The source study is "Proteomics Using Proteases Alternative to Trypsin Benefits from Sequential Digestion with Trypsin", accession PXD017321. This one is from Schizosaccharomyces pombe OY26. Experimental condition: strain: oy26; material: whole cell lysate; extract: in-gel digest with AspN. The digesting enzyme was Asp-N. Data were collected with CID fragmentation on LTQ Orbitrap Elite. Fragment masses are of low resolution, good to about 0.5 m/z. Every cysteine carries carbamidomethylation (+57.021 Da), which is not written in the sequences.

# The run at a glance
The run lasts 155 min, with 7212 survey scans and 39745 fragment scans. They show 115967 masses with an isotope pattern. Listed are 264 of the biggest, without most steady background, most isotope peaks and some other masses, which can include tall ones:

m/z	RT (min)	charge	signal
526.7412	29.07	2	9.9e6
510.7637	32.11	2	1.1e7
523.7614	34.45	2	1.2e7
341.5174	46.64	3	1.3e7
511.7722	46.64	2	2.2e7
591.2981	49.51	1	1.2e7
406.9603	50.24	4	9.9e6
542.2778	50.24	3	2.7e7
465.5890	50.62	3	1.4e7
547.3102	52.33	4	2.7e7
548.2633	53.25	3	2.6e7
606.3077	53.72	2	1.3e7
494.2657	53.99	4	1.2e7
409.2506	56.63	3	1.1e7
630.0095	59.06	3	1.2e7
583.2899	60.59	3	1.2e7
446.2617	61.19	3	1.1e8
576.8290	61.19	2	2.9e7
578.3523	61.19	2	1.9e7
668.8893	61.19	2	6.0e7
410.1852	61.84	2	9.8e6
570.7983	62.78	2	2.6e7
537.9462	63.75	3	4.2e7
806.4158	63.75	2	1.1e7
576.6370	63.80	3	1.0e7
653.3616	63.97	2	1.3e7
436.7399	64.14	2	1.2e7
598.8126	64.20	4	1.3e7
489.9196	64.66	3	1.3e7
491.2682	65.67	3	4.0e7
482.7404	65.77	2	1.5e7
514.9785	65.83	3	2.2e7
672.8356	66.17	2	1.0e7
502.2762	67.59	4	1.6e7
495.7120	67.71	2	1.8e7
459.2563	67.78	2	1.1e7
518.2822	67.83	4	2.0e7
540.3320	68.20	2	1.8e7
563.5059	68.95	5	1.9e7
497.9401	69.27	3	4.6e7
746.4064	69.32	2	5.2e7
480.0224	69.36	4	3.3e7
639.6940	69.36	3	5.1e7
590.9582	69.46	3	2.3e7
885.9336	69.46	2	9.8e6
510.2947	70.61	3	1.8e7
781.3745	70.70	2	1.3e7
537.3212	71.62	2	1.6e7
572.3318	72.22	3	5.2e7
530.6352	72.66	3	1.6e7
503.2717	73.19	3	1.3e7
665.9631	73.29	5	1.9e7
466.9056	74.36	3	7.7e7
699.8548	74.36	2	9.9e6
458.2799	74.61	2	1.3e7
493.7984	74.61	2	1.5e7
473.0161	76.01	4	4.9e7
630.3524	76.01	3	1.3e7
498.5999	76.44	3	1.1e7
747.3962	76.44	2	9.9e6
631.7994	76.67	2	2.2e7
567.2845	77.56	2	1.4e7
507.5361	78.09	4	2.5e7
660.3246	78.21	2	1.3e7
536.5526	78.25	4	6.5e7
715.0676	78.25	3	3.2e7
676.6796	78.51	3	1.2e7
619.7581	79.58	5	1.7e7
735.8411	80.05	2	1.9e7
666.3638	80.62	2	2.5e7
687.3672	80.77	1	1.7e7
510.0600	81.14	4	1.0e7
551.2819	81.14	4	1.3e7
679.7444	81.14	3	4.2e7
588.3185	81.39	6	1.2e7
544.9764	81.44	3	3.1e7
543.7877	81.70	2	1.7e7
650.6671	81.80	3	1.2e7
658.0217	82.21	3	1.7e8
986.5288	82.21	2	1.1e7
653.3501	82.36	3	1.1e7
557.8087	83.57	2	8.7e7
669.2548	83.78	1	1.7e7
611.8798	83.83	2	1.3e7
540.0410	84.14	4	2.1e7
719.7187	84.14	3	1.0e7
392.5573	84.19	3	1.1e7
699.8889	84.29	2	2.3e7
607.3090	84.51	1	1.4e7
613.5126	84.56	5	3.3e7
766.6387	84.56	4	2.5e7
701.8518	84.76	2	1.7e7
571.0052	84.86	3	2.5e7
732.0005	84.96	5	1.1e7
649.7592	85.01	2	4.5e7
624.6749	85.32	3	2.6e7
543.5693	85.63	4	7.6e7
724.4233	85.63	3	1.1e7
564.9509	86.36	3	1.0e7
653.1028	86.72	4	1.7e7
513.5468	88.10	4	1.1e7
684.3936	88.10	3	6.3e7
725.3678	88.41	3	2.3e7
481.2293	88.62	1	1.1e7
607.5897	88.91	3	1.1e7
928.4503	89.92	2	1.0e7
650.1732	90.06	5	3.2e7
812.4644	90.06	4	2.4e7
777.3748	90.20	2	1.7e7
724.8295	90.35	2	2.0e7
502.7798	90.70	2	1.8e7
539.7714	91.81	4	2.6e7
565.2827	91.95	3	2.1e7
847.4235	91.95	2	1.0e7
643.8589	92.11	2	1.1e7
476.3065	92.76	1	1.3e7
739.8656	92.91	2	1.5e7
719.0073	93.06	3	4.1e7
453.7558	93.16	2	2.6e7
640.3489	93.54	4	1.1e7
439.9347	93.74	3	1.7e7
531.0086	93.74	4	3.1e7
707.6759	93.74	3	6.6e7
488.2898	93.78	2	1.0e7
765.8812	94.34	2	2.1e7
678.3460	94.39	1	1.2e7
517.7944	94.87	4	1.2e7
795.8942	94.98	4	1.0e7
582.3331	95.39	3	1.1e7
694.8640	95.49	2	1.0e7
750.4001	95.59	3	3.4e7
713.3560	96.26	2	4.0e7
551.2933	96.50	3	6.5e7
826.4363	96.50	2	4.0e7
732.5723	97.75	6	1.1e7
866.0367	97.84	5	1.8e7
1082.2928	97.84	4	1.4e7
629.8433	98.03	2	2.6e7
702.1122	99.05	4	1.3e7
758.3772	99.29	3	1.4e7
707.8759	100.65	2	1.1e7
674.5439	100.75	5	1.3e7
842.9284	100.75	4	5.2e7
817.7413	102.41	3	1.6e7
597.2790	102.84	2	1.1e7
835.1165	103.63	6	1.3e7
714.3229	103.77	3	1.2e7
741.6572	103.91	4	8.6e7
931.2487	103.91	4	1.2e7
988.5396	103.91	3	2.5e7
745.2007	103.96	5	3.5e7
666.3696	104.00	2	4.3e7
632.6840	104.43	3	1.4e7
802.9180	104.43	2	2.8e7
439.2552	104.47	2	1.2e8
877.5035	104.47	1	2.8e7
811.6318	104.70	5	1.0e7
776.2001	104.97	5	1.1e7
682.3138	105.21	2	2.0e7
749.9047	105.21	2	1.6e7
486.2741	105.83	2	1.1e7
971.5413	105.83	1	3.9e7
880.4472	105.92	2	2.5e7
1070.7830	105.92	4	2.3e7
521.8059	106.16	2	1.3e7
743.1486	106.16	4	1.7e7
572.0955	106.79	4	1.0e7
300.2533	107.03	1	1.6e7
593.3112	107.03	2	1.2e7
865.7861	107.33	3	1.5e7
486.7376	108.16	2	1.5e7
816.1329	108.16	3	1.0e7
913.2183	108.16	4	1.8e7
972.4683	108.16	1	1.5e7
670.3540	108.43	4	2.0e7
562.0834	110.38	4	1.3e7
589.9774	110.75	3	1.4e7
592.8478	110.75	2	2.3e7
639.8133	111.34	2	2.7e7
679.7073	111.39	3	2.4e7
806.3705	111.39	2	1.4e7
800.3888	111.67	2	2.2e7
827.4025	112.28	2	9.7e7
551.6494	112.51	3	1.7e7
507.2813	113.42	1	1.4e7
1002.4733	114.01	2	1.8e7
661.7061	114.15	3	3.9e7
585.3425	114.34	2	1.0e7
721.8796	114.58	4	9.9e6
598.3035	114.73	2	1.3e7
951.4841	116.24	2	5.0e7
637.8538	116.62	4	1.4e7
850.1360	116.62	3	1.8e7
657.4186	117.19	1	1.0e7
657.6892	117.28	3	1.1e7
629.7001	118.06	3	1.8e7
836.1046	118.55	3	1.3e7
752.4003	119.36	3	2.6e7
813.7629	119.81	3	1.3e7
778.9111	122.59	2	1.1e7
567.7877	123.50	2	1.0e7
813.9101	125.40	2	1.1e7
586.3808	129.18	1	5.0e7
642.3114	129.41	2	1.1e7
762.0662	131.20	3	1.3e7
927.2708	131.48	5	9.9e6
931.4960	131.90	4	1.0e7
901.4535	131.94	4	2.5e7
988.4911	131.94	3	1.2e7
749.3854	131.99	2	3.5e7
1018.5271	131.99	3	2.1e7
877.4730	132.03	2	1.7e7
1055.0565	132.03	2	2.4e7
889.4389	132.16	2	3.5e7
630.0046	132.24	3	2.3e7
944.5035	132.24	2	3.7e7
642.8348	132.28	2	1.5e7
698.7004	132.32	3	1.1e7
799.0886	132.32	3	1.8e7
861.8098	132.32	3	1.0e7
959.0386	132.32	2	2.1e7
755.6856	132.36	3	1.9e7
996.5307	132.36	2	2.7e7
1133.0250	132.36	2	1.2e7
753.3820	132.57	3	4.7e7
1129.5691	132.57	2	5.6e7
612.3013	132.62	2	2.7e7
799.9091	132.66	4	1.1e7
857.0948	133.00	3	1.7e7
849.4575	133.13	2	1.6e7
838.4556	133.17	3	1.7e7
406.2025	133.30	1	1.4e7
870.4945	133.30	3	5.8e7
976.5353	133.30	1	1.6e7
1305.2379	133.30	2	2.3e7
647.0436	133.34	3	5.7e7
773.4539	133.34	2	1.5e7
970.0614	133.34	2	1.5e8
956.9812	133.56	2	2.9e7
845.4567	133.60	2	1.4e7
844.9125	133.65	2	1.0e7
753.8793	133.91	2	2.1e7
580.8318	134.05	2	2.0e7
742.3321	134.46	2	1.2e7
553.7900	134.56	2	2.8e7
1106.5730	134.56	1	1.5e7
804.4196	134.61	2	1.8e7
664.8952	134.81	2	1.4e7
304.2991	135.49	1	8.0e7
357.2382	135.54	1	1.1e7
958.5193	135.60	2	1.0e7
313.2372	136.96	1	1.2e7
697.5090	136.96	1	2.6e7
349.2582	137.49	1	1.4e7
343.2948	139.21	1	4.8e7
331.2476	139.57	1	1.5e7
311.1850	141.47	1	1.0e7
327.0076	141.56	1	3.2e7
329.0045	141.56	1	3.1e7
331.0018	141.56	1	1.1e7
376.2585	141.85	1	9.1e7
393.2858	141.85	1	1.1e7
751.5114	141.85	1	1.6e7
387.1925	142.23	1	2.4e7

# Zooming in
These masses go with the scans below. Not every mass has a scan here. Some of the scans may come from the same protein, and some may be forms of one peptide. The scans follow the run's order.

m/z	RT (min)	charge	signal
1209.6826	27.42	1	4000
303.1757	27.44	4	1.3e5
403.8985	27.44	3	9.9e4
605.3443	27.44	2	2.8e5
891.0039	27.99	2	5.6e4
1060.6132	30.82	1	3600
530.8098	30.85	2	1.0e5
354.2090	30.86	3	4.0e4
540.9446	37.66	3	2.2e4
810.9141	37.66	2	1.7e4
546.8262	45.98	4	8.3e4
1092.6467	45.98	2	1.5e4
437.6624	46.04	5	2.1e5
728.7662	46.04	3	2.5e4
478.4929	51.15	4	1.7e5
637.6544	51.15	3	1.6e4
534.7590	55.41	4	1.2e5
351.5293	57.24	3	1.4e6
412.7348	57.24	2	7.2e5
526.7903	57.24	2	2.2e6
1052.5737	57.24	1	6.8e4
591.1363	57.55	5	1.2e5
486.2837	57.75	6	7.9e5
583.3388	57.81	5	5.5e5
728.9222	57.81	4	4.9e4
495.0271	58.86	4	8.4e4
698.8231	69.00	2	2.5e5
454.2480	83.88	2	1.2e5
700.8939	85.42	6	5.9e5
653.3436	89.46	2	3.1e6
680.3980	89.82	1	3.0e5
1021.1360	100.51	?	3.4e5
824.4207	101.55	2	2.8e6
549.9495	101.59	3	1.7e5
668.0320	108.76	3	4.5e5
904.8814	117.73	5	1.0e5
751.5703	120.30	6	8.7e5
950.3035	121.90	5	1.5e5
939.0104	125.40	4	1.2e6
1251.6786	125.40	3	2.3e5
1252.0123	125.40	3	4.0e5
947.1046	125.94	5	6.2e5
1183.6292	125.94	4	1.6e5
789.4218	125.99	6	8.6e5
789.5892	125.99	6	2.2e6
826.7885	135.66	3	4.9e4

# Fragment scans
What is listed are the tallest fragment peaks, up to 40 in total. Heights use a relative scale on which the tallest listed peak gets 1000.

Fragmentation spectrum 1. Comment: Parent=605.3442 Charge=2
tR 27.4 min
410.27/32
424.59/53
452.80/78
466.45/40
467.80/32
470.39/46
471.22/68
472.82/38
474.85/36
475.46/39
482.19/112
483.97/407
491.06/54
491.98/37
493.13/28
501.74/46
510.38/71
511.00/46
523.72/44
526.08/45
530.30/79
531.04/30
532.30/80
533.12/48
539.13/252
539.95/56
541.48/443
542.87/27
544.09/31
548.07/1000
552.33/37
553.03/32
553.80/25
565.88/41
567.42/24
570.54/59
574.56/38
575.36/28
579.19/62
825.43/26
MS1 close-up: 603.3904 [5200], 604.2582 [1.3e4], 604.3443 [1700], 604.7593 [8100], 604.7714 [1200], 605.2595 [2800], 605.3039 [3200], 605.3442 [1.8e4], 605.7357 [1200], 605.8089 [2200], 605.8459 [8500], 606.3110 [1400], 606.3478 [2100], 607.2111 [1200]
Peak identities:
  482.19 y8-H2O^2 or b8^2
  483.97 b4
  539.13 y9-H2O^2
  548.07 y9^2
  552.33 y5-H2O
Leading candidate: DLRVRGQHTK
Match probability: 0.99
Also possible: -
Protein: Small ribosomal subunit protein uS13A (rps1801, P0CT66)

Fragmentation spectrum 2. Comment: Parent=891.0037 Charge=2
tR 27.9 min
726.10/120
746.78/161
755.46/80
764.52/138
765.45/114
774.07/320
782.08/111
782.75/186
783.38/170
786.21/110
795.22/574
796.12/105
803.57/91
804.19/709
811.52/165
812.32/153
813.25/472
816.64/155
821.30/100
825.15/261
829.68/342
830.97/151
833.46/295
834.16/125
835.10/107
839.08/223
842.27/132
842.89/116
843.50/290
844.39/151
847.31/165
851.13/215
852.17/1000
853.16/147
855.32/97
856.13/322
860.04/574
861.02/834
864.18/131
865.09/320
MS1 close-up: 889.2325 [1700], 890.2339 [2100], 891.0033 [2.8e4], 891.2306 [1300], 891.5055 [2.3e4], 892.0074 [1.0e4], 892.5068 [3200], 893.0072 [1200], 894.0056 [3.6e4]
Peak identities: -
Leading candidate: DLRVRGQHTKTTGRR
Match probability: 0.70
Also possible: -
Protein: Small ribosomal subunit protein uS13A (rps1801, P0CT66), if the peptide is right

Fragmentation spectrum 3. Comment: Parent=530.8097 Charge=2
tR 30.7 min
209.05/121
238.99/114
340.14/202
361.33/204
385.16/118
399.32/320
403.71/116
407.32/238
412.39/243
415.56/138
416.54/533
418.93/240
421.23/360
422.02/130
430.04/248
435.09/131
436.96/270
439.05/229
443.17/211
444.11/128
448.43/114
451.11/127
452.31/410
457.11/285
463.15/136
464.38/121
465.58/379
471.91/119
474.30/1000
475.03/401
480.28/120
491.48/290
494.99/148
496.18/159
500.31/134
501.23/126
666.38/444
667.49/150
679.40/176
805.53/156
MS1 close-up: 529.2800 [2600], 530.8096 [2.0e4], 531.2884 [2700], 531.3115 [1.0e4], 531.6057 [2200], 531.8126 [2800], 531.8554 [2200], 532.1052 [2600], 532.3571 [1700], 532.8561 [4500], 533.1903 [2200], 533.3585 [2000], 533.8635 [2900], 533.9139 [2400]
Peak identities:
  238.99 b2
  340.14 y3
  435.09 b4-NH3
  452.31 b4
  480.28 y8^2
  496.18 y4
  666.38 y6
  667.49 y6 M+1
Leading candidate: THRGLRHAL
Match probability: 0.99
Also possible: -
Protein: Small ribosomal subunit protein uS13A (rps1801, P0CT66)

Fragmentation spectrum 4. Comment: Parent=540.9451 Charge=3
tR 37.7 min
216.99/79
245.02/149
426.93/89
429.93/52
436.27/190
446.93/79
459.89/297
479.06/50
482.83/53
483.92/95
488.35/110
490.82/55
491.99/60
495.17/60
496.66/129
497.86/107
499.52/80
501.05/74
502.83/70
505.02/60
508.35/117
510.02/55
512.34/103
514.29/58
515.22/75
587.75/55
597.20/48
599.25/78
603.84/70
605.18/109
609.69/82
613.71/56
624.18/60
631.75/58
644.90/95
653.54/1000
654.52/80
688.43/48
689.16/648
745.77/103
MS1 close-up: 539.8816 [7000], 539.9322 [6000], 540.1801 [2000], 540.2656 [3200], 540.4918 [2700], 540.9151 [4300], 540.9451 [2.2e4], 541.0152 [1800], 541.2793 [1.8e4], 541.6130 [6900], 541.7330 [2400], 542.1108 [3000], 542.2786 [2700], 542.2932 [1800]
Peak identities:
  216.99 a2
  245.02 b2
  436.27 y12^3
  459.89 y13^3
  515.22 y5
  605.18 y11^2
  631.75 b11^2
  653.54 y12^2
  689.16 y13^2
  745.77 b14^2
Leading candidate: DEAPNRTQGHRAGVI
Match probability: 0.90
Also possible: -
Protein: Transcription elongation factor spt6 (spt6, Q09915)

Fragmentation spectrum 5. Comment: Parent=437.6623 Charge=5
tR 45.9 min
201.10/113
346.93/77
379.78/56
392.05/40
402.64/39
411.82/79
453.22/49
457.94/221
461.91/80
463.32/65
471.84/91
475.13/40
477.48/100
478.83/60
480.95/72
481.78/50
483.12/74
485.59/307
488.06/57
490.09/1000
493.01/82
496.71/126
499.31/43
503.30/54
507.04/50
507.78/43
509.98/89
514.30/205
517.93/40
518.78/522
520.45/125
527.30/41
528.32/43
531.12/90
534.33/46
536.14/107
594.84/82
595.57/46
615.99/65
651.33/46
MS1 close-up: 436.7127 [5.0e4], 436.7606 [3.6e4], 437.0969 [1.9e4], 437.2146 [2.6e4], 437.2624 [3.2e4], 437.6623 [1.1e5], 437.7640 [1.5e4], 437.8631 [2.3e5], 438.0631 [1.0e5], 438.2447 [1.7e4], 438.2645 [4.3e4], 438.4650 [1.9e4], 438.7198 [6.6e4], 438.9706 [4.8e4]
Peak identities:
  201.10 a2
  477.48 y12^3
  514.30 b4
  531.12 y9^2
  594.84 y10^2
Leading candidate: DLERLKKIQTHRGLRHAL
Match probability: 0.98
Also possible: -
Protein: Small ribosomal subunit protein uS13A (rps1801, P0CT66)

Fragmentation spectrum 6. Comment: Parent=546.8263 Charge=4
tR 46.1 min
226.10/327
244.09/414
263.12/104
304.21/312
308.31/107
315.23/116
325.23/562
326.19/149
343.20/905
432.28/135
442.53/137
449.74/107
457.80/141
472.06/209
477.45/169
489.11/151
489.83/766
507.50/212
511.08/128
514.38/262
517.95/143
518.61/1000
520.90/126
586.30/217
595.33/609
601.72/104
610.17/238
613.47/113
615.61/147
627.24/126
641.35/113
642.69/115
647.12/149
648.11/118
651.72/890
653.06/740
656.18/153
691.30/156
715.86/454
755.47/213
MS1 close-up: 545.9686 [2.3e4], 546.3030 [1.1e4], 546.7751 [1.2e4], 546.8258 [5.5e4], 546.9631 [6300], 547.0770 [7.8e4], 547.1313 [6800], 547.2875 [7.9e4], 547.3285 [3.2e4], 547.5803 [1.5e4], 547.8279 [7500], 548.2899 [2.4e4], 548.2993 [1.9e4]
Same neutral mass as scan 5, in a different charge state and at about the same time. The peaks in common include scan 5's b4, y10^2 and y12^3.
Peak identities:
  442.53 b7^2
  477.45 y12^3
  514.38 b4
  595.33 y10^2
  613.47 b10^2
  627.24 b5
  651.72 y11^2
  653.06 y16^3
  715.86 y12^2
  755.47 b6
Leading candidate: DLERLKKIQTHRGLRHAL
Match probability: 0.98
Also possible: -
Protein: Small ribosomal subunit protein uS13A (rps1801, P0CT66)

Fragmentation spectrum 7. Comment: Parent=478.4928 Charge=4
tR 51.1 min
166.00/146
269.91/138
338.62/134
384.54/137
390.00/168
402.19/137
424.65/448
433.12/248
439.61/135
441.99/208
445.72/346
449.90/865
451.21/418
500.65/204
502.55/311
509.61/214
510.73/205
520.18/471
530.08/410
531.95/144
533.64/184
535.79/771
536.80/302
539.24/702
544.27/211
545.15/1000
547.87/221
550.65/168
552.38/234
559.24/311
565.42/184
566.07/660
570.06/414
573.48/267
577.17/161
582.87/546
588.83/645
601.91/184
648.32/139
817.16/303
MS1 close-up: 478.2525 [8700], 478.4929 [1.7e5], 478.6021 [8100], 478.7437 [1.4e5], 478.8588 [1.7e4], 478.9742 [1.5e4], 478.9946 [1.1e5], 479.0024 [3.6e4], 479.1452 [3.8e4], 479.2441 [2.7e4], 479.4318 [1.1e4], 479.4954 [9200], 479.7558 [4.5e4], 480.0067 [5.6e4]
Peak identities:
  166.00 y1
  390.00 y10^3
  433.12 y11^3
  500.65 b8^2
  520.18 y9^2 or y13^3
  544.27 b9^2
  545.15 b14^3
  566.07 y14^3
  582.87 b15^3
  648.32 b11^2
  817.16 b14^2
Leading candidate: DTHNFEKKSAHLSHLF
Match probability: 0.99
Also possible: -
Protein: Putative uncharacterized hydrolase C1020.07 (SPCC1020.07, O59760)

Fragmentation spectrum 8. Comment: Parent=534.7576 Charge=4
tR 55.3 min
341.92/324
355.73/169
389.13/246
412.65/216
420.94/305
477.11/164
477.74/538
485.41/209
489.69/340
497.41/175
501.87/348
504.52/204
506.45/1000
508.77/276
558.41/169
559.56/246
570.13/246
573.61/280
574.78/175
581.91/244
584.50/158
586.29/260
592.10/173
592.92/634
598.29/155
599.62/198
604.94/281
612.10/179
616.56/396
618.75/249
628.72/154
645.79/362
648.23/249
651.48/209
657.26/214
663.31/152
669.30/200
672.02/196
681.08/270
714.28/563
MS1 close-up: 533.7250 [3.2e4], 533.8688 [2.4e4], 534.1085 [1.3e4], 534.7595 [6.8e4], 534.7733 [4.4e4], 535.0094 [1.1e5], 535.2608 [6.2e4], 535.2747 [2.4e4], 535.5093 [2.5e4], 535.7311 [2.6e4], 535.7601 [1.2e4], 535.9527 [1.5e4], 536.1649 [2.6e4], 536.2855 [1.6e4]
Peak identities:
  355.73 b6^2
  616.56 b10^2
  663.31 y6
  681.08 b11^2
  714.28 y12^2
Leading candidate: DSTRIHNEDYELARKMAS
Match probability: 0.99
Also possible: -
Protein: Transcription elongation factor spt6 (spt6, Q09915)

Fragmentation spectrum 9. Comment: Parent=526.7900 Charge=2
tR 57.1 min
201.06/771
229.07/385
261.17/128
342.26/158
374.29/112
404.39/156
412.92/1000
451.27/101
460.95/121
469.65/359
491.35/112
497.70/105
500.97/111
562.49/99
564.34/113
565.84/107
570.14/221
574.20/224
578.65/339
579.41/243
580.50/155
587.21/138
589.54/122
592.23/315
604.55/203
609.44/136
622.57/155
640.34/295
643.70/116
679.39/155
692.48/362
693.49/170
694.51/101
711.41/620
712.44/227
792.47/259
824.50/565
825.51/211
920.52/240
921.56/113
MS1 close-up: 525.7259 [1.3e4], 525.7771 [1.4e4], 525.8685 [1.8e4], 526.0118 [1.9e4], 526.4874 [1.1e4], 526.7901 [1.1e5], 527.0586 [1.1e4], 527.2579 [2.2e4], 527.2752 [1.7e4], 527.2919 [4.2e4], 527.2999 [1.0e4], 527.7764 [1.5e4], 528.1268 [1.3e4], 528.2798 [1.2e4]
Peak identities:
  201.06 a2
  229.07 b2
  261.17 y2
  342.26 b3
  374.29 y3
  412.92 y7^2
  469.65 y8^2
  640.34 y5
  679.39 b6
  711.41 y6
  712.44 y6 M+1
  792.47 b7
  824.50 y7
  825.51 y7 M+1
  920.52 b8
  921.56 b8 M+1
Leading candidate: DILAEHLKN
Match probability: 0.99
Also possible: -
Protein: Hexokinase-1 (hxk1, Q09756)

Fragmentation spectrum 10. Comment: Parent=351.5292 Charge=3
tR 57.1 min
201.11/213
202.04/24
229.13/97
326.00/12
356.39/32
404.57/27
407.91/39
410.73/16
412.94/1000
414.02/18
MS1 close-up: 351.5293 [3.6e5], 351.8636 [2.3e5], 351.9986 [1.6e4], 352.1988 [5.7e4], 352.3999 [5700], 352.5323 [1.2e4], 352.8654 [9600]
Peak identities:
  201.11 a2
  229.13 b2
  412.94 y7^2
Leading candidate: DILAEHLKN
Match probability: 0.90
Also possible: -
Protein: Hexokinase-1 (hxk1, Q09756)

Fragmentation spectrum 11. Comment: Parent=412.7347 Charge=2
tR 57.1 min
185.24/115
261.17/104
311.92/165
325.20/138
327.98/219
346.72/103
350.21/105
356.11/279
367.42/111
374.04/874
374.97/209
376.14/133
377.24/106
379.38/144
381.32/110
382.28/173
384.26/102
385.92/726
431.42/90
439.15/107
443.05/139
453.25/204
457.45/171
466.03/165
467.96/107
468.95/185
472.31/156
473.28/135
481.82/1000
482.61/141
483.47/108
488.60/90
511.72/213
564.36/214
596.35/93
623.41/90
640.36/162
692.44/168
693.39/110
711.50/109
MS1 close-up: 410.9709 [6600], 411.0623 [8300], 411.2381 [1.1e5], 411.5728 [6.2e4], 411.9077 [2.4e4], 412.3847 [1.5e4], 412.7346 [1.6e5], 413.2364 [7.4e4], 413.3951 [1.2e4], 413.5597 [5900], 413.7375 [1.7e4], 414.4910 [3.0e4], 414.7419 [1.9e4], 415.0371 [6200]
Relative to scan 9, the neutral mass is about 228.11 Da lighter. The two peak together, so the shorter may have broken off the longer in the ion source. The peaks in common include scan 9's y2, y5 and y6. Shifted by that mass: that scan's b7 to 564.36 (b5 here), b8 to 692.44 (b6 here).
Peak identities:
  185.24 b2
  261.17 y2
  564.36 b5
  640.36 y5
  692.44 b6
  711.50 y6
Leading candidate: LAEHLKN
Match probability: 0.99
Also possible: -
Protein: Hexokinase-1 (hxk1, Q09756)

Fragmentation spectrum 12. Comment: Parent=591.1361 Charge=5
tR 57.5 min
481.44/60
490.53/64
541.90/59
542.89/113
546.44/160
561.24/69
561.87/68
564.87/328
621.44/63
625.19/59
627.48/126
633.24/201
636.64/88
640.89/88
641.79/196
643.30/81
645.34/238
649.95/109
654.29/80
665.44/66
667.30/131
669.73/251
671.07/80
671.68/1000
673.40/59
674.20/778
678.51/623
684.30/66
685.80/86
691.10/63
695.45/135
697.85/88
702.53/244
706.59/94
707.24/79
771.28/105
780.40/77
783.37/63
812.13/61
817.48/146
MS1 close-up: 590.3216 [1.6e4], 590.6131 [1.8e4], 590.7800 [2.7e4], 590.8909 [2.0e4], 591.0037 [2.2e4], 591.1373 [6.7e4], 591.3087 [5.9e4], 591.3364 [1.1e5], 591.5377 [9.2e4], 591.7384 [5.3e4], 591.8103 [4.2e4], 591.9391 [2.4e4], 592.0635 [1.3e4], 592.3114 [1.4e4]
Peak identities: -
Leading candidate: DQLEREFHQKKRNTLEKIRLELK
Match probability: 0.70
Also possible: -
Protein: Transcription elongation factor spt6 (spt6, Q09915), if the peptide is right

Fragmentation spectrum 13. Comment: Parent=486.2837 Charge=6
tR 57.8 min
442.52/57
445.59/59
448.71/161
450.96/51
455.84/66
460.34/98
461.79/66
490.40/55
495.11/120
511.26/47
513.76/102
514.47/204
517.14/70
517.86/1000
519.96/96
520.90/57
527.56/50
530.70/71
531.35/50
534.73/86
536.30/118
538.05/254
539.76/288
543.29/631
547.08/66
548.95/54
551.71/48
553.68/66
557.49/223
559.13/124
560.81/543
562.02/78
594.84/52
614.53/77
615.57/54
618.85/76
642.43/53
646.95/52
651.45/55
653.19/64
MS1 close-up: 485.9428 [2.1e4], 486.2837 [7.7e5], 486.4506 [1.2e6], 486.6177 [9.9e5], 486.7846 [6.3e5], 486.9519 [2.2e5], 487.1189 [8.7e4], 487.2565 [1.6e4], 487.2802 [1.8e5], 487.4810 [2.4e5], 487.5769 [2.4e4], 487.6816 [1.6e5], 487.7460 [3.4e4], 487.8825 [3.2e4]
Peak identities: -
Leading candidate: DSKLREDLERLKKIQTHRGLRHAL
Match probability: 0.90
Also possible: -
Protein: Small ribosomal subunit protein uS13A (rps1801, P0CT66)

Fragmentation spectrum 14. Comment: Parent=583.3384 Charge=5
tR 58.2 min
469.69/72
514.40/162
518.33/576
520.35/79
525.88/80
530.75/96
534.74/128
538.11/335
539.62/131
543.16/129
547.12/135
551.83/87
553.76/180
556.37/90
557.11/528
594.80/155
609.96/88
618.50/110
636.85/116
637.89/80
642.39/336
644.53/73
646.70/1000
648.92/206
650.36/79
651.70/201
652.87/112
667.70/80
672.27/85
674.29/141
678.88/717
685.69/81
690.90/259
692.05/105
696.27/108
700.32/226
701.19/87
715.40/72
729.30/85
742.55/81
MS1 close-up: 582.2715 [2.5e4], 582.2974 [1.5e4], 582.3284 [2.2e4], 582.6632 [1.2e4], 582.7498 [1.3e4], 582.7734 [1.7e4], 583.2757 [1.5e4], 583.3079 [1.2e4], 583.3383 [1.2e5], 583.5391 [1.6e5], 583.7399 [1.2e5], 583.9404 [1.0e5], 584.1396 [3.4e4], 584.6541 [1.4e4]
Peak identities:
  538.11 b13^3
  715.40 y12^2
  729.30 b6
  742.55 b12^2
Leading candidate: DSKLREDLERLKKIQTHRGLRHAL
Match probability: 0.90
Also possible: -
Protein: Small ribosomal subunit protein uS13A (rps1801, P0CT66)

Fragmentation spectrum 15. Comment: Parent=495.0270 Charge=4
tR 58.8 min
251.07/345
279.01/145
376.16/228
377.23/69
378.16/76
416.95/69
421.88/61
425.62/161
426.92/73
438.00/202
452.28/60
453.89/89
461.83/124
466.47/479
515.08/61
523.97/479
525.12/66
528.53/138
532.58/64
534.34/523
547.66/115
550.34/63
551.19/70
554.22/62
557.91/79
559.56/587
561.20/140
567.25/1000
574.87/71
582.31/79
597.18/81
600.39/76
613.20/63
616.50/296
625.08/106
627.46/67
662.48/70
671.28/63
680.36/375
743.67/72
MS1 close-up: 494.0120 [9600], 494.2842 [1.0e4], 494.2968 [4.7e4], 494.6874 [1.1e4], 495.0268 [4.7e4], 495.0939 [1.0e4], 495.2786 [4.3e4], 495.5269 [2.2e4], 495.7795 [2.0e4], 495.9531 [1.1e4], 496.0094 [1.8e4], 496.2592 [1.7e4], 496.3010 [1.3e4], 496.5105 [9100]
Peak identities:
  251.07 a2
  279.01 b2
  376.16 y3
  377.23 y3 M+1
  378.16 b3
  438.00 y8^2
  453.89 y13^3
  466.47 b8^2
  523.97 y10^2
  534.34 y15^3
  559.56 y11^2
  567.25 y16^3
  680.36 y13^2
Leading candidate: DYVLKKIAATGGRIDNRS
Match probability: 0.99
Also possible: -
Protein: Transcription elongation factor spt6 (spt6, Q09915)

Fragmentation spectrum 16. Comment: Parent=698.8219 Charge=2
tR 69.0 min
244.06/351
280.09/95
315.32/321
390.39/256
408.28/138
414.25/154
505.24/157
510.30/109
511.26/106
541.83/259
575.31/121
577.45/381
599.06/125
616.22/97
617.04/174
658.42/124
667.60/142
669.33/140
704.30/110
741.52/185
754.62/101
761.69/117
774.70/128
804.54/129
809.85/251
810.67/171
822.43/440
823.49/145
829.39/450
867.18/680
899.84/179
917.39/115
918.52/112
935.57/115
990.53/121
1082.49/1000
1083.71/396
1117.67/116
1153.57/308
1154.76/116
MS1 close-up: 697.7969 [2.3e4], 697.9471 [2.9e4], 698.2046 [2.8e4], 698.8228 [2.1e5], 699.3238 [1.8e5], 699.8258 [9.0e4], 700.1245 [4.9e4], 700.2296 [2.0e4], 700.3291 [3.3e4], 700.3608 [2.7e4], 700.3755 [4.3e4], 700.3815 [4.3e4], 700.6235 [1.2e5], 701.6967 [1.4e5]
Peak identities:
  244.06 b2
  280.09 y2
  315.32 b3
  408.28 y3
  541.83 y9^2
  575.31 b5
  577.45 y10^2
  704.30 b6
  822.43 y7
  823.49 y7 M+1
  1082.49 y9
  1117.67 b10
  1153.57 y10
  1154.76 y10 M+1
Leading candidate: DQAPYEPSTKNF
Match probability: 0.99
Also possible: -
Protein: Transcription elongation factor spt6 (spt6, Q09915)

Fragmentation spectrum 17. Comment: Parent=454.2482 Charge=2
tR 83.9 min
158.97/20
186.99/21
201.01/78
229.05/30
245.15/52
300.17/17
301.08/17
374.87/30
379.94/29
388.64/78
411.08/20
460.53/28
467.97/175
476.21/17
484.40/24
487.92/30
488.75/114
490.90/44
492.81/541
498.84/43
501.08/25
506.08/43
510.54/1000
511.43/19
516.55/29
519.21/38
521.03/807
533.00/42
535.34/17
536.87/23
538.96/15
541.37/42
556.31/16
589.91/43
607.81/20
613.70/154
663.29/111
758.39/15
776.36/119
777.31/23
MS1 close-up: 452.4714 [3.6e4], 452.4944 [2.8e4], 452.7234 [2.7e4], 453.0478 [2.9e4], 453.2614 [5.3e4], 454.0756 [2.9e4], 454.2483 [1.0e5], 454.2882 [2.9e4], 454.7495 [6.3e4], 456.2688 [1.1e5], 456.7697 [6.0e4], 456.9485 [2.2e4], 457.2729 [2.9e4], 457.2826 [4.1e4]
Peak identities:
  245.15 y2
  663.29 b6
  758.39 b7-H2O
  776.36 b7
  777.31 b7 M+1
Leading candidate: DGKSFQLL
Match probability: 0.70
Also possible: NDAFSKLL (prob. 0.15)
Protein: Small ribosomal subunit protein uS13A (rps1801, P0CT66), if the peptide is right

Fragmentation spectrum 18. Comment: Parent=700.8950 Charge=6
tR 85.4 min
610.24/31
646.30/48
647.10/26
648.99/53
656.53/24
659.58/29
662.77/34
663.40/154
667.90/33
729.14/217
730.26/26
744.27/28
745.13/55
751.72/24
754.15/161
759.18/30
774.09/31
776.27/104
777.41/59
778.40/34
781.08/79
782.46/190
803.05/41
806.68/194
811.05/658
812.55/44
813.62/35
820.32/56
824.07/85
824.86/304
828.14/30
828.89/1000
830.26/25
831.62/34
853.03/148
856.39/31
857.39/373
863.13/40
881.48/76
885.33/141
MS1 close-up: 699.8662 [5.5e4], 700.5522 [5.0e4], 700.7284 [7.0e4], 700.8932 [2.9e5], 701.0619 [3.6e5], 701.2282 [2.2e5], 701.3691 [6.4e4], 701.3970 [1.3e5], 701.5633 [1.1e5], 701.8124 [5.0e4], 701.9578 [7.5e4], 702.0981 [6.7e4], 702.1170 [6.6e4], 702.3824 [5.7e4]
Peak identities:
  663.40 b6
  729.14 y18^3
  776.27 b7
  777.41 b7 M+1
  824.07 y20^3
Leading candidate: DGKSFQLLANNVDSKLREDLERLKKIQTHRGLRHAL selected as M+1
Match probability: 0.60
Also possible: -
Protein: Small ribosomal subunit protein uS13A (rps1801, P0CT66), if the peptide is right

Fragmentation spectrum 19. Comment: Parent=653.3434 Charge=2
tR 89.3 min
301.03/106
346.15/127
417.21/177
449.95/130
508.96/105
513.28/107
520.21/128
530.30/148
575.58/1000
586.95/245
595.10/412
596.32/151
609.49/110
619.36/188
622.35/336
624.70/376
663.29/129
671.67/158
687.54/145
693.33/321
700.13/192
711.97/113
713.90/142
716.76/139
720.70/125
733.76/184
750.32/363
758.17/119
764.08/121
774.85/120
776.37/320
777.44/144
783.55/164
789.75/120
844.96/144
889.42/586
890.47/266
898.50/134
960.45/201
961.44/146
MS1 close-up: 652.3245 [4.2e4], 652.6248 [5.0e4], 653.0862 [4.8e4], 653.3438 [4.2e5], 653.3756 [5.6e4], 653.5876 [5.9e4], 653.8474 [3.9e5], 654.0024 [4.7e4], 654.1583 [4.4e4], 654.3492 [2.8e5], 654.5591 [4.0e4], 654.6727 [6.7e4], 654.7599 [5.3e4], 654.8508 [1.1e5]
Peak identities:
  301.03 b3
  346.15 y3
  417.21 y4
  513.28 y5-NH3
  530.30 y5
  663.29 b6
  776.37 b7
  777.44 b7 M+1
  889.42 b8
  890.47 b8 M+1
  960.45 b9
  961.44 b9 M+1
Leading candidate: DGKSFQLLANNV
Match probability: 0.99
Also possible: -
Protein: Small ribosomal subunit protein uS13A (rps1801, P0CT66)

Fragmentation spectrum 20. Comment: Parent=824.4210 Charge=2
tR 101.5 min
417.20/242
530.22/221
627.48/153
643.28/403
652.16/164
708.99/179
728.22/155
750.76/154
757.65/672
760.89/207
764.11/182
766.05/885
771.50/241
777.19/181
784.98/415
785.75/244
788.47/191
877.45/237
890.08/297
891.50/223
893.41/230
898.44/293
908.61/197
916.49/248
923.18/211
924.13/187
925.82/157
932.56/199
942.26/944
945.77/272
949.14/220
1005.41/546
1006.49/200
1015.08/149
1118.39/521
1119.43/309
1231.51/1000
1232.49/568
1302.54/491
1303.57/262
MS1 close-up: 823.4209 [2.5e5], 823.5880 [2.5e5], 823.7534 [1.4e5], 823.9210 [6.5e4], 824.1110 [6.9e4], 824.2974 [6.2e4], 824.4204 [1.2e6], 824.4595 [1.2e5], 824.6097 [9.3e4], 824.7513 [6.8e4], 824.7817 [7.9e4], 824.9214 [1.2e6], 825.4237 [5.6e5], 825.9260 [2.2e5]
Compared with scan 19, this peptide measures about 342.16 Da heavier. Recurring here: that scan's y4 and y5. Shifted by that mass: that scan's b7 to 1118.39 (b10 here), b8 to 1231.51 (b11 here), b9 to 1302.54 (b12 here).
Peak identities:
  417.20 y4
  530.22 y5
  643.28 y6 or b6
  708.99 b13^2
  766.05 b14^2
  771.50 y7
  877.45 b8
  1005.41 y9 or b9
  1118.39 b10
  1119.43 b10 M+1
  1231.51 b11
  1232.49 b11 M+1
  1302.54 b12
  1303.57 b12 M+1
Leading candidate: DINDGKSFQLLANNV
Match probability: 0.99
Also possible: -
Protein: Small ribosomal subunit protein uS13A (rps1801, P0CT66)

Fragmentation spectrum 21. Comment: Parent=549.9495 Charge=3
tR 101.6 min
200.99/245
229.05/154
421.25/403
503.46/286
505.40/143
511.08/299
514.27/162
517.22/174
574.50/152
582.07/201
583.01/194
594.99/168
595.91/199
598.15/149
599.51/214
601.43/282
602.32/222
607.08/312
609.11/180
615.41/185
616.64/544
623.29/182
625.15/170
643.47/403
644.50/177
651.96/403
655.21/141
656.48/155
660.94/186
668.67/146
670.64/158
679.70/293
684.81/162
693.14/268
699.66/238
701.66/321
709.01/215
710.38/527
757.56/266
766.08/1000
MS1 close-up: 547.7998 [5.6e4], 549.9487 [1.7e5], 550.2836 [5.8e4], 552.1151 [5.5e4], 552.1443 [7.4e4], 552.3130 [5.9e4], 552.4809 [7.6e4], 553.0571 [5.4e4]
Peak identities:
  229.05 b2
  503.46 b9^2
  595.91 y11^2
  616.64 b11^2
  643.47 y6
  644.50 y6 M+1
  651.96 b12^2
  709.01 b13^2
  710.38 y13^2
  766.08 b14^2
Leading candidate: DINDGKSFQLLANNV
Match probability: 0.99
Also possible: -
Protein: Small ribosomal subunit protein uS13A (rps1801, P0CT66)

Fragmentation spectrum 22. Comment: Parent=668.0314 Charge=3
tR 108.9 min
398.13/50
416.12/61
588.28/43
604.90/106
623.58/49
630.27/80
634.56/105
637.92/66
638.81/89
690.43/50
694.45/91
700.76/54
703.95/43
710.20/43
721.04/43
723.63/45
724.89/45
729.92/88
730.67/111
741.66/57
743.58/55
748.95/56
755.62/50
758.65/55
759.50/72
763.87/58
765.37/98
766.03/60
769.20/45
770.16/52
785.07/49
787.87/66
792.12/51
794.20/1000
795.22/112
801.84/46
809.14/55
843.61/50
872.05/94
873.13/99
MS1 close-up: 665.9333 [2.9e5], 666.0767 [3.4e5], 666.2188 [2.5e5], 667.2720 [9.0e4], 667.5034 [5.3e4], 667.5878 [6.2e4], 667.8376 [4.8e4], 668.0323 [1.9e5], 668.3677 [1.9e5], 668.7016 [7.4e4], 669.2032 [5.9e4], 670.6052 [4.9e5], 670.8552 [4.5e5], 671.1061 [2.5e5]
Peak identities:
  398.13 b5-H2O
  416.12 b5
  637.92 y13^2
  694.45 y14^2
  729.92 y15^2
  765.37 y16^2
  794.20 y17^2
  843.61 y18^2
  872.05 y19^2
Leading candidate: DGSGVGAALVSALEAKGKALTS
Match probability: 0.90
Also possible: -
Protein: Hexokinase-1 (hxk1, Q09756)

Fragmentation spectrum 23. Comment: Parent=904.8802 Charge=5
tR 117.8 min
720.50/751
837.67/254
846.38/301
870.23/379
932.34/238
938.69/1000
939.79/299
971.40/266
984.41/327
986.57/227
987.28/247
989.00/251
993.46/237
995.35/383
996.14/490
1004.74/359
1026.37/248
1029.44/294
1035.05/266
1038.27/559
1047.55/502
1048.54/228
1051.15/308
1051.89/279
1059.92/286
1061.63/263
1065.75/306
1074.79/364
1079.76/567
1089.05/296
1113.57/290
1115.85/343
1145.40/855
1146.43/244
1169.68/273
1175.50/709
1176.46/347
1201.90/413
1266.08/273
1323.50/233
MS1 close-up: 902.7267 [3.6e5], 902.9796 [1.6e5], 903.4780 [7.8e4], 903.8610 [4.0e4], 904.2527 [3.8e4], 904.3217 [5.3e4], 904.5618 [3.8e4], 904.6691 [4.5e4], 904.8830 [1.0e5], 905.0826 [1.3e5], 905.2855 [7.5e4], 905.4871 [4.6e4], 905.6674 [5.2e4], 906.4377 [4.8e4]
Peak identities:
  986.57 b9-H2O or b26^3
  989.00 b17^2
  1061.63 y8-NH3
  1089.05 b19^2
  1145.40 b20^2
  1175.50 y9
  1176.46 y9 M+1
  1266.08 b22^2
  1323.50 b23^2
Leading candidate: DM(ox)SKRAGELTTEELER(cit)IVTIIQNPSQFKIPSWFLNRQK
Match probability: 0.20
Also possible: DM(ox)SKR(cit)AGELTTEELERIVTIIQNPSQFKIPSWFLNRQK (prob. 0.05); DM(ox)SKRAGELTTEELERIVTIIQNPSQFKIPSWFLNRQK selected as M+1 (prob. 0.05)
Protein: Small ribosomal subunit protein uS13A (rps1801, P0CT66), if the peptide is right

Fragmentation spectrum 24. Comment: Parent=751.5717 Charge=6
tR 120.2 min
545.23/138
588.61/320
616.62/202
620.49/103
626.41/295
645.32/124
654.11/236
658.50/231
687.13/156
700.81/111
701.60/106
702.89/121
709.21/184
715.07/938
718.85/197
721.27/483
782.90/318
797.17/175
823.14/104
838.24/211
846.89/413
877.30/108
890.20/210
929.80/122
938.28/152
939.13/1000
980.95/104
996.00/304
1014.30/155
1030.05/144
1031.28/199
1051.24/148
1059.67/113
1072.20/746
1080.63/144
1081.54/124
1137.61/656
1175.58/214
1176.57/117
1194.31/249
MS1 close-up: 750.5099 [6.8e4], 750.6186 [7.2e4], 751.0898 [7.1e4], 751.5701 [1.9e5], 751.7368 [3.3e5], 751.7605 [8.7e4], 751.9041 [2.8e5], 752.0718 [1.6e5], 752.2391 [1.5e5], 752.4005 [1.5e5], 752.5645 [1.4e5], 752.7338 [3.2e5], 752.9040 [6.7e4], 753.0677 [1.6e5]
Peak identities:
  545.23 y4
  588.61 y9^2
  658.50 y5
  890.20 y14^2
  980.95 b26^3 or b17^2
  1030.05 b18^2 or b27^3
  1059.67 y17^2
  1080.63 b19^2
  1175.58 y9
  1176.57 y9 M+1
Leading candidate: DMSKRAGELTTEELERIVTIIQNPSQFKIPSWFLNRQK selected as M+1
Match probability: 0.70
Also possible: DMSKRAGELTTEELERIVTIIQNPSQFKIPSWFLN(deam)RQK (prob. 0.10)
Protein: Small ribosomal subunit protein uS13A (rps1801, P0CT66)

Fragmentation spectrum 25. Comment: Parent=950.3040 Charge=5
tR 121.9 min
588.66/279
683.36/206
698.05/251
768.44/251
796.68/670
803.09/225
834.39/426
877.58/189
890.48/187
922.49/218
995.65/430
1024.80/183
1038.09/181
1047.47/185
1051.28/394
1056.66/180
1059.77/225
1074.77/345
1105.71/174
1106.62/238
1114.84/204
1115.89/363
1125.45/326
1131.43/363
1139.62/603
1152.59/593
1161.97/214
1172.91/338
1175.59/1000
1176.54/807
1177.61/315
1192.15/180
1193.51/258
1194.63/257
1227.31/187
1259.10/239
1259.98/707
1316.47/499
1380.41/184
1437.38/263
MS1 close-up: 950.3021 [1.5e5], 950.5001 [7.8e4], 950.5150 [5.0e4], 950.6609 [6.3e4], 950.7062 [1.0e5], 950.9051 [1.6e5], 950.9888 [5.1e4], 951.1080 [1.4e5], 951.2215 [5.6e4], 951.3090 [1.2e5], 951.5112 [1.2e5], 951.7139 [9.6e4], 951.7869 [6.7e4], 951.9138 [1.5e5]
Peak identities:
  588.66 y9^2
  768.44 b20^3
  877.58 b23^3
  995.65 y16^2
  1059.77 y17^2
  1172.91 y29^3 or y19^2
  1175.59 y9
  1176.54 y9 M+1
  1193.51 b21-H2O^2
  1259.10 b22^2
Leading candidate: DIDM(ox)SKRAGELTTEELERIVTIIQNPSQFKIPSWFLNRQK
Match probability: 0.60
Also possible: -
Protein: Small ribosomal subunit protein uS13A (rps1801, P0CT66), if the peptide is right

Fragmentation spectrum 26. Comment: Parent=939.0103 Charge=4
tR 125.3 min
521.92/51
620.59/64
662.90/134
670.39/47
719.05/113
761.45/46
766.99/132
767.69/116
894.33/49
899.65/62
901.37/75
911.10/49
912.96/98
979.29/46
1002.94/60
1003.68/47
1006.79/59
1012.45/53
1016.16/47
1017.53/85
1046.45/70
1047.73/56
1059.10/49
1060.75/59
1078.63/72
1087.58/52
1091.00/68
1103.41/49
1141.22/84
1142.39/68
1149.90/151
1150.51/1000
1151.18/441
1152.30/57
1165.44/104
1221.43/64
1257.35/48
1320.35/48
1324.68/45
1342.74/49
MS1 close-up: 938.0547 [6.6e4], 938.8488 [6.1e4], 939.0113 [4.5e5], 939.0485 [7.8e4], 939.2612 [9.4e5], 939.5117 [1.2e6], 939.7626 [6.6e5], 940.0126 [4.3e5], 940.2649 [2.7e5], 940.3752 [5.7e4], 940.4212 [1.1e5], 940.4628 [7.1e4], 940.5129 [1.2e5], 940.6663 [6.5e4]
Peak identities:
  521.92 b10^2
  719.05 b14-H2O^2
  1017.53 y10
  1141.22 y25-H2O^2
  1150.51 y25^2
  1257.35 y27^2
Leading candidate: DILGEEIGSKVVTIPAEDGSGVGAALVSALEAKGKALTS
Match probability: 0.60
Also possible: -
Protein: Hexokinase-1 (hxk1, Q09756), if the peptide is right

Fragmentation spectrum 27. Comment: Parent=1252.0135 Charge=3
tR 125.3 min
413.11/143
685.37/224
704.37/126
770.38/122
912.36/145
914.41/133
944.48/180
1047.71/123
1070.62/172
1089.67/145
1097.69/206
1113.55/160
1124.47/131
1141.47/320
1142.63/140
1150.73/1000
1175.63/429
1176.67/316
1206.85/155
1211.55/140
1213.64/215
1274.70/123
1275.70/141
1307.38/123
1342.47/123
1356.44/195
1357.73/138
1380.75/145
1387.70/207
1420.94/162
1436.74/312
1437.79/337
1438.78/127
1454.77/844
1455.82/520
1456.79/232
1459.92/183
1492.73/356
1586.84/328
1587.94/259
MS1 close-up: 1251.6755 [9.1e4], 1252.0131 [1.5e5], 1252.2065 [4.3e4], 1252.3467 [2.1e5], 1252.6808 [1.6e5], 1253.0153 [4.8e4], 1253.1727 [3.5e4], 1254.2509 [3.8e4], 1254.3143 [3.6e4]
Peak identities:
  704.37 y7
  770.38 b7
  914.41 b9
  944.48 y21^2
  1124.47 b11-NH3
  1141.47 b11
  1142.63 b11 M+1
  1175.63 y12
  1176.67 y12 M+1
  1206.85 y26^2
  1213.64 y38^3
  1274.70 y13
  1356.44 y29^2
  1387.70 y14
  1436.74 b14-H2O
  1437.79 b14-NH3
  1438.78 b14-NH3 M+1
  1454.77 b14
  1455.82 b14 M+1
  1492.73 y32^2
  1586.84 y17
  1587.94 y17 M+1
Leading candidate: DILGEEIGSKVVTIPAEDGSGVGAALVSALEAKGKALTS selected as M+1
Match probability: 0.90
Also possible: -
Protein: Hexokinase-1 (hxk1, Q09756)

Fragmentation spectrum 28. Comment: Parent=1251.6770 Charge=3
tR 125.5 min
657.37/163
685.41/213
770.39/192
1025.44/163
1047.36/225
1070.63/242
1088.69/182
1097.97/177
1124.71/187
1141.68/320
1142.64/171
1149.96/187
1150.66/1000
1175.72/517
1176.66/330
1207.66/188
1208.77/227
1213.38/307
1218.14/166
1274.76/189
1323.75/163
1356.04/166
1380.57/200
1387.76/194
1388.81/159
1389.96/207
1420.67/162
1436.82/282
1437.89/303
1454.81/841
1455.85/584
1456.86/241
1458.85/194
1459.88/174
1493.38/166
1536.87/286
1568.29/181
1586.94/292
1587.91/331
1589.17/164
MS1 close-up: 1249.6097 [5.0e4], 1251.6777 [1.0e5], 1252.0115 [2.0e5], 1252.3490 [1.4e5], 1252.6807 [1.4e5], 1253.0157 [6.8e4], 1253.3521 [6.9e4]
Peak identities:
  657.37 b6
  770.39 b7
  1025.44 b10-NH3 or b21-H2O^2
  1070.63 y11-H2O
  1088.69 y11
  1141.68 b11
  1142.64 b11 M+1
  1149.96 y25^2
  1175.72 y12
  1176.66 y12 M+1
  1213.38 y38^3
  1274.76 y13
  1323.75 b13-H2O
  1387.76 y14
  1388.81 y14 M+1
  1420.67 y30^2
  1436.82 b14-H2O
  1437.89 b14-NH3
  1454.81 b14
  1455.85 b14 M+1
  1458.85 y15
  1459.88 y15 M+1
  1586.94 y17
  1587.91 y17 M+1
  1589.17 b33^2
Leading candidate: DILGEEIGSKVVTIPAEDGSGVGAALVSALEAKGKALTS
Match probability: 0.90
Also possible: -
Protein: Hexokinase-1 (hxk1, Q09756)

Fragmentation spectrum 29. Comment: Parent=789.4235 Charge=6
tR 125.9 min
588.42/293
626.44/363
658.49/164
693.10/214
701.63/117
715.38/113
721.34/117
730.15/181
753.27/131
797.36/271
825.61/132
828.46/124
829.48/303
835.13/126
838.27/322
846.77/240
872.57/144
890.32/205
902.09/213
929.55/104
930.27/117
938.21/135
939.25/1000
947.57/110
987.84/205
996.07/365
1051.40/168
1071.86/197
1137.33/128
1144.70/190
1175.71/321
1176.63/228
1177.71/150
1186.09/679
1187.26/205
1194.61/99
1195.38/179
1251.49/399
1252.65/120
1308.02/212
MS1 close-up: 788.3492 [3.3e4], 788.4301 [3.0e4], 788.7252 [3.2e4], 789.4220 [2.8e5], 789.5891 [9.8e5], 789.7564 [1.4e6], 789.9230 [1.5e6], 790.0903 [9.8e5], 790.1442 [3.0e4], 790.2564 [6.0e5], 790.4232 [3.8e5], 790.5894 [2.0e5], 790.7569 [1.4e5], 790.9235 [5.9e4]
Peak identities:
  588.42 y9^2
  658.49 y5
  828.46 b7-H2O
  829.48 b7-NH3
  890.32 y14^2
  1175.71 y9
  1176.63 y9 M+1
  1194.61 b21^2
  1251.49 b22^2
  1308.02 b23^2
Leading candidate: DIDMSKRAGELTTEELERIVTIIQNPSQFKIPSWFLNRQK
Match probability: 0.60
Also possible: -
Protein: Small ribosomal subunit protein uS13A (rps1801, P0CT66), if the peptide is right

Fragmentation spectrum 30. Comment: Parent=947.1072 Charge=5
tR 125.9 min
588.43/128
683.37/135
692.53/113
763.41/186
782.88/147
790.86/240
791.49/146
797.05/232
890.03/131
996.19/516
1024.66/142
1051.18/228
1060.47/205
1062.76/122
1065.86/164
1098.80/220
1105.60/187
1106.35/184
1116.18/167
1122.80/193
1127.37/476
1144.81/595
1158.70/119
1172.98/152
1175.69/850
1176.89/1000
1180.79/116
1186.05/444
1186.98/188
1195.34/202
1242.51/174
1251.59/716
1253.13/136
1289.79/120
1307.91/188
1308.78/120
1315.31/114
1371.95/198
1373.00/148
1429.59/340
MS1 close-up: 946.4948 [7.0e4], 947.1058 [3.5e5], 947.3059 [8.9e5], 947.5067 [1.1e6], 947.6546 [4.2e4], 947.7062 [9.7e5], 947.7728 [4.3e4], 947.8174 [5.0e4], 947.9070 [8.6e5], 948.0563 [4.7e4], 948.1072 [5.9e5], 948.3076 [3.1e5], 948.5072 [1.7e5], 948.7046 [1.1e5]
Peak identities:
  588.43 y9^2
  763.41 b20^3
  797.05 b21^3
  890.03 y14^2
  1060.47 y8-H2O
  1105.60 y27^3
  1116.18 y18^2
  1158.70 y9-NH3
  1172.98 y29^3 or y19^2
  1175.69 y9
  1251.59 b22^2
  1307.91 b23^2
  1371.95 b24^2
Leading candidate: DIDMSKRAGELTTEELERIVTIIQNPSQFKIPSWFLNRQK
Match probability: 0.90
Also possible: -
Protein: Small ribosomal subunit protein uS13A (rps1801, P0CT66)

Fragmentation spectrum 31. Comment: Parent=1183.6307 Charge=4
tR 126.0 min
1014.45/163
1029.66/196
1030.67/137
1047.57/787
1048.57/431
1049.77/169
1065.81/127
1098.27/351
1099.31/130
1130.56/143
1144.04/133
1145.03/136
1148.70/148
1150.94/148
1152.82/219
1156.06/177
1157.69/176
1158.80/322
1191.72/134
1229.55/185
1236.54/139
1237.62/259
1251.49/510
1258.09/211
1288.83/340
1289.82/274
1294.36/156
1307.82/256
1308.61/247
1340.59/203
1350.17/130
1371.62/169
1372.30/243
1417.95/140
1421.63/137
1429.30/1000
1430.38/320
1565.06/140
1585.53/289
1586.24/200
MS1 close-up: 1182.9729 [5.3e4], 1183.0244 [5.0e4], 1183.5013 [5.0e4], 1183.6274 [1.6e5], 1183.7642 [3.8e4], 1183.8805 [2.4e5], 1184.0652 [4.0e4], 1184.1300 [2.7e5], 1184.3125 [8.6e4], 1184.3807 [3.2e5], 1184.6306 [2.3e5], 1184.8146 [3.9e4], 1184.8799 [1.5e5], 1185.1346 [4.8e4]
The same neutral mass as scan 30, in a different charge state and at about the same time. The peaks in common include that scan's b22^2, b23^2 and b24^2.
Peak identities:
  1014.45 b27^3
  1144.04 b20^2
  1157.69 y9-H2O
  1251.49 b22^2
  1288.83 y10
  1289.82 y10 M+1
  1307.82 b23^2
  1371.62 b24^2
Leading candidate: DIDMSKRAGELTTEELERIVTIIQNPSQFKIPSWFLNRQK
Match probability: 0.60
Also possible: -
Protein: Small ribosomal subunit protein uS13A (rps1801, P0CT66), if the peptide is right

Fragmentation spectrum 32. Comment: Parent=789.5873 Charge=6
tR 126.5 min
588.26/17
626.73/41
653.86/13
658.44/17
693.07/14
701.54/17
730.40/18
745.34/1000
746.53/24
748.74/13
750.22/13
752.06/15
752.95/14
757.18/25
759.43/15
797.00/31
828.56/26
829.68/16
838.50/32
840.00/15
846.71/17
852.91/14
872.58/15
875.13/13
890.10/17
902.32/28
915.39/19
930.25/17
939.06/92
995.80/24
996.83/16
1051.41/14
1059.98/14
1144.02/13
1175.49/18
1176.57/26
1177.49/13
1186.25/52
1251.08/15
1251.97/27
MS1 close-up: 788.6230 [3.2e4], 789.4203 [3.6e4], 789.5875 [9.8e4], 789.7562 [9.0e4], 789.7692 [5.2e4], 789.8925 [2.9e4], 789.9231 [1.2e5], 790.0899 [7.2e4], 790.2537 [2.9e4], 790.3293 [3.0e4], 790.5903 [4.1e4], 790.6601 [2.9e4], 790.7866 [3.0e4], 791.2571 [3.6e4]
Peak identities:
  797.00 b21^3
  995.80 y16^2
Leading candidate: DIDMSKRAGELTTEELERIVTIIQNPSQFKIPSWFLNRQK selected as M+1
Match probability: 0.40
Also possible: DIDMSKRAGELTTEELERIVTIIQNPSQ(deam)FKIPSWFLNRQK (prob. 0.20); DIDMSKRAGELTTEELERIVTIIQN(deam)PSQFKIPSWFLNRQK (prob. 0.05); DIDMSKRAGELTTEELERIVTIIQ(deam)NPSQFKIPSWFLNRQK (prob. 0.05)
Protein: Small ribosomal subunit protein uS13A (rps1801, P0CT66), if the peptide is right

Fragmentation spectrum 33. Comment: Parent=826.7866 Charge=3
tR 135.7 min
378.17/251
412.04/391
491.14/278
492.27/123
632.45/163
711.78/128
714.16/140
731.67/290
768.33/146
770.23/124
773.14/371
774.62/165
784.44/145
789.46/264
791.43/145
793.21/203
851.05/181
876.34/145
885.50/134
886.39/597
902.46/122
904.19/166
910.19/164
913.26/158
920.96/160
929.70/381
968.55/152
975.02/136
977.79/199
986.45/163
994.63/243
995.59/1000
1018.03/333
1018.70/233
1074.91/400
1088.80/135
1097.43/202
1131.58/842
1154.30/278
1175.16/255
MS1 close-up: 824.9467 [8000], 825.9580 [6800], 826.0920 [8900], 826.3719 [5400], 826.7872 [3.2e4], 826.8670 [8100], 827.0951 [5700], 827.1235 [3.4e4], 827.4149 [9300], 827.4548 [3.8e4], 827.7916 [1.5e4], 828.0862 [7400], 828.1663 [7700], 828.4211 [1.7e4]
Peak identities: -
Leading candidate: unidentified

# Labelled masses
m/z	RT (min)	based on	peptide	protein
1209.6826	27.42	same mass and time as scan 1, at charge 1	DLRVRGQHTK	rps1801
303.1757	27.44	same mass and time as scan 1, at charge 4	DLRVRGQHTK	rps1801
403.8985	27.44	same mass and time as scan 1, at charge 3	DLRVRGQHTK	rps1801
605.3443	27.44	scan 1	DLRVRGQHTK	rps1801
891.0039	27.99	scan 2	DLRVRGQHTKTTGRR (uncertain)	rps1801, if the peptide is right
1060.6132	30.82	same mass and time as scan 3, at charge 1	THRGLRHAL	rps1801
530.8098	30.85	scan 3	THRGLRHAL	rps1801
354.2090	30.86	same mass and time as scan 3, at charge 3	THRGLRHAL	rps1801
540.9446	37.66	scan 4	DEAPNRTQGHRAGVI	spt6
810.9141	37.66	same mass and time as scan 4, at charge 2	DEAPNRTQGHRAGVI	spt6
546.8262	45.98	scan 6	DLERLKKIQTHRGLRHAL	rps1801
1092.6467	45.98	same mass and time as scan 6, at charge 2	DLERLKKIQTHRGLRHAL	rps1801
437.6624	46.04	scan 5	DLERLKKIQTHRGLRHAL	rps1801
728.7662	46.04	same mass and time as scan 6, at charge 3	DLERLKKIQTHRGLRHAL	rps1801
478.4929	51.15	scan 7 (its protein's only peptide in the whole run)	DTHNFEKKSAHLSHLF	SPCC1020.07 (rests on one peptide)
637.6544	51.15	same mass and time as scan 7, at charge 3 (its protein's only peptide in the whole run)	DTHNFEKKSAHLSHLF	SPCC1020.07 (rests on one peptide)
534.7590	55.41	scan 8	DSTRIHNEDYELARKMAS	spt6
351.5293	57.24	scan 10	DILAEHLKN	hxk1
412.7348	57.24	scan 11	LAEHLKN	hxk1
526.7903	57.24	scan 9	DILAEHLKN	hxk1
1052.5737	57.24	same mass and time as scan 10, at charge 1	DILAEHLKN	hxk1
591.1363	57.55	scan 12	DQLEREFHQKKRNTLEKIRLELK (uncertain)	spt6, if the peptide is right
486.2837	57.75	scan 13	DSKLREDLERLKKIQTHRGLRHAL	rps1801
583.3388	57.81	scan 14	DSKLREDLERLKKIQTHRGLRHAL	rps1801
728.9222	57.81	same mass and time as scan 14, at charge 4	DSKLREDLERLKKIQTHRGLRHAL	rps1801
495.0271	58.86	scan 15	DYVLKKIAATGGRIDNRS	spt6
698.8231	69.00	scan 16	DQAPYEPSTKNF	spt6
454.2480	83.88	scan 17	DGKSFQLL (uncertain)	rps1801, if the peptide is right
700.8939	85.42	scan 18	DGKSFQLLANNVDSKLREDLERLKKIQTHRGLRHAL selected as M+1 (uncertain)	rps1801, if the peptide is right
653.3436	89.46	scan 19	DGKSFQLLANNV	rps1801
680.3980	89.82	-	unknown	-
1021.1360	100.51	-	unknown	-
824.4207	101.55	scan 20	DINDGKSFQLLANNV	rps1801
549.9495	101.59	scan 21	DINDGKSFQLLANNV	rps1801
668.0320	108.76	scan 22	DGSGVGAALVSALEAKGKALTS	hxk1
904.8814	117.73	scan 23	DM(ox)SKRAGELTTEELER(cit)IVTIIQNPSQFKIPSWFLNRQK (only a guess)	rps1801, if the peptide is right
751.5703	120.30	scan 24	DMSKRAGELTTEELERIVTIIQNPSQFKIPSWFLNRQK selected as M+1 (uncertain)	rps1801
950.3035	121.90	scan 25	DIDM(ox)SKRAGELTTEELERIVTIIQNPSQFKIPSWFLNRQK (uncertain)	rps1801, if the peptide is right
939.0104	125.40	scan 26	DILGEEIGSKVVTIPAEDGSGVGAALVSALEAKGKALTS (uncertain)	hxk1, if the peptide is right
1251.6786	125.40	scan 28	DILGEEIGSKVVTIPAEDGSGVGAALVSALEAKGKALTS	hxk1
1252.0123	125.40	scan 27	DILGEEIGSKVVTIPAEDGSGVGAALVSALEAKGKALTS selected as M+1	hxk1
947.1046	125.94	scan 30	DIDMSKRAGELTTEELERIVTIIQNPSQFKIPSWFLNRQK	rps1801
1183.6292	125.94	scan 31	DIDMSKRAGELTTEELERIVTIIQNPSQFKIPSWFLNRQK (uncertain)	rps1801, if the peptide is right
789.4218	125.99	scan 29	DIDMSKRAGELTTEELERIVTIIQNPSQFKIPSWFLNRQK (uncertain)	rps1801, if the peptide is right
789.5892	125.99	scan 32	DIDMSKRAGELTTEELERIVTIIQNPSQFKIPSWFLNRQK selected as M+1 (only a guess)	rps1801, if the peptide is right
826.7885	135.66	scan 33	unknown	-

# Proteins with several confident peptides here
- Scans 1, 3, 5, 6, 13, 14, 19, 20, 21, 24 and 30: 8 peptides of Small ribosomal subunit protein uS13A (rps1801, P0CT66). These scans cover residues 49-137 of its 152 residues. Scans 2, 17, 18, 23, 25, 29, 31 and 32 may belong here too.
- Scans 4, 8, 15 and 16: 4 peptides of Transcription elongation factor spt6 (spt6, Q09915). These scans cover residues 155-169, 670-681, 885-902 and 936-953 of its 1365 residues. Scan 12 may belong here too.
- Scans 9, 10, 11, 22, 27 and 28: 4 peptides of Hexokinase-1 (hxk1, Q09756). These scans cover residues 437-484 of its 484 residues. Scan 26 may belong here too.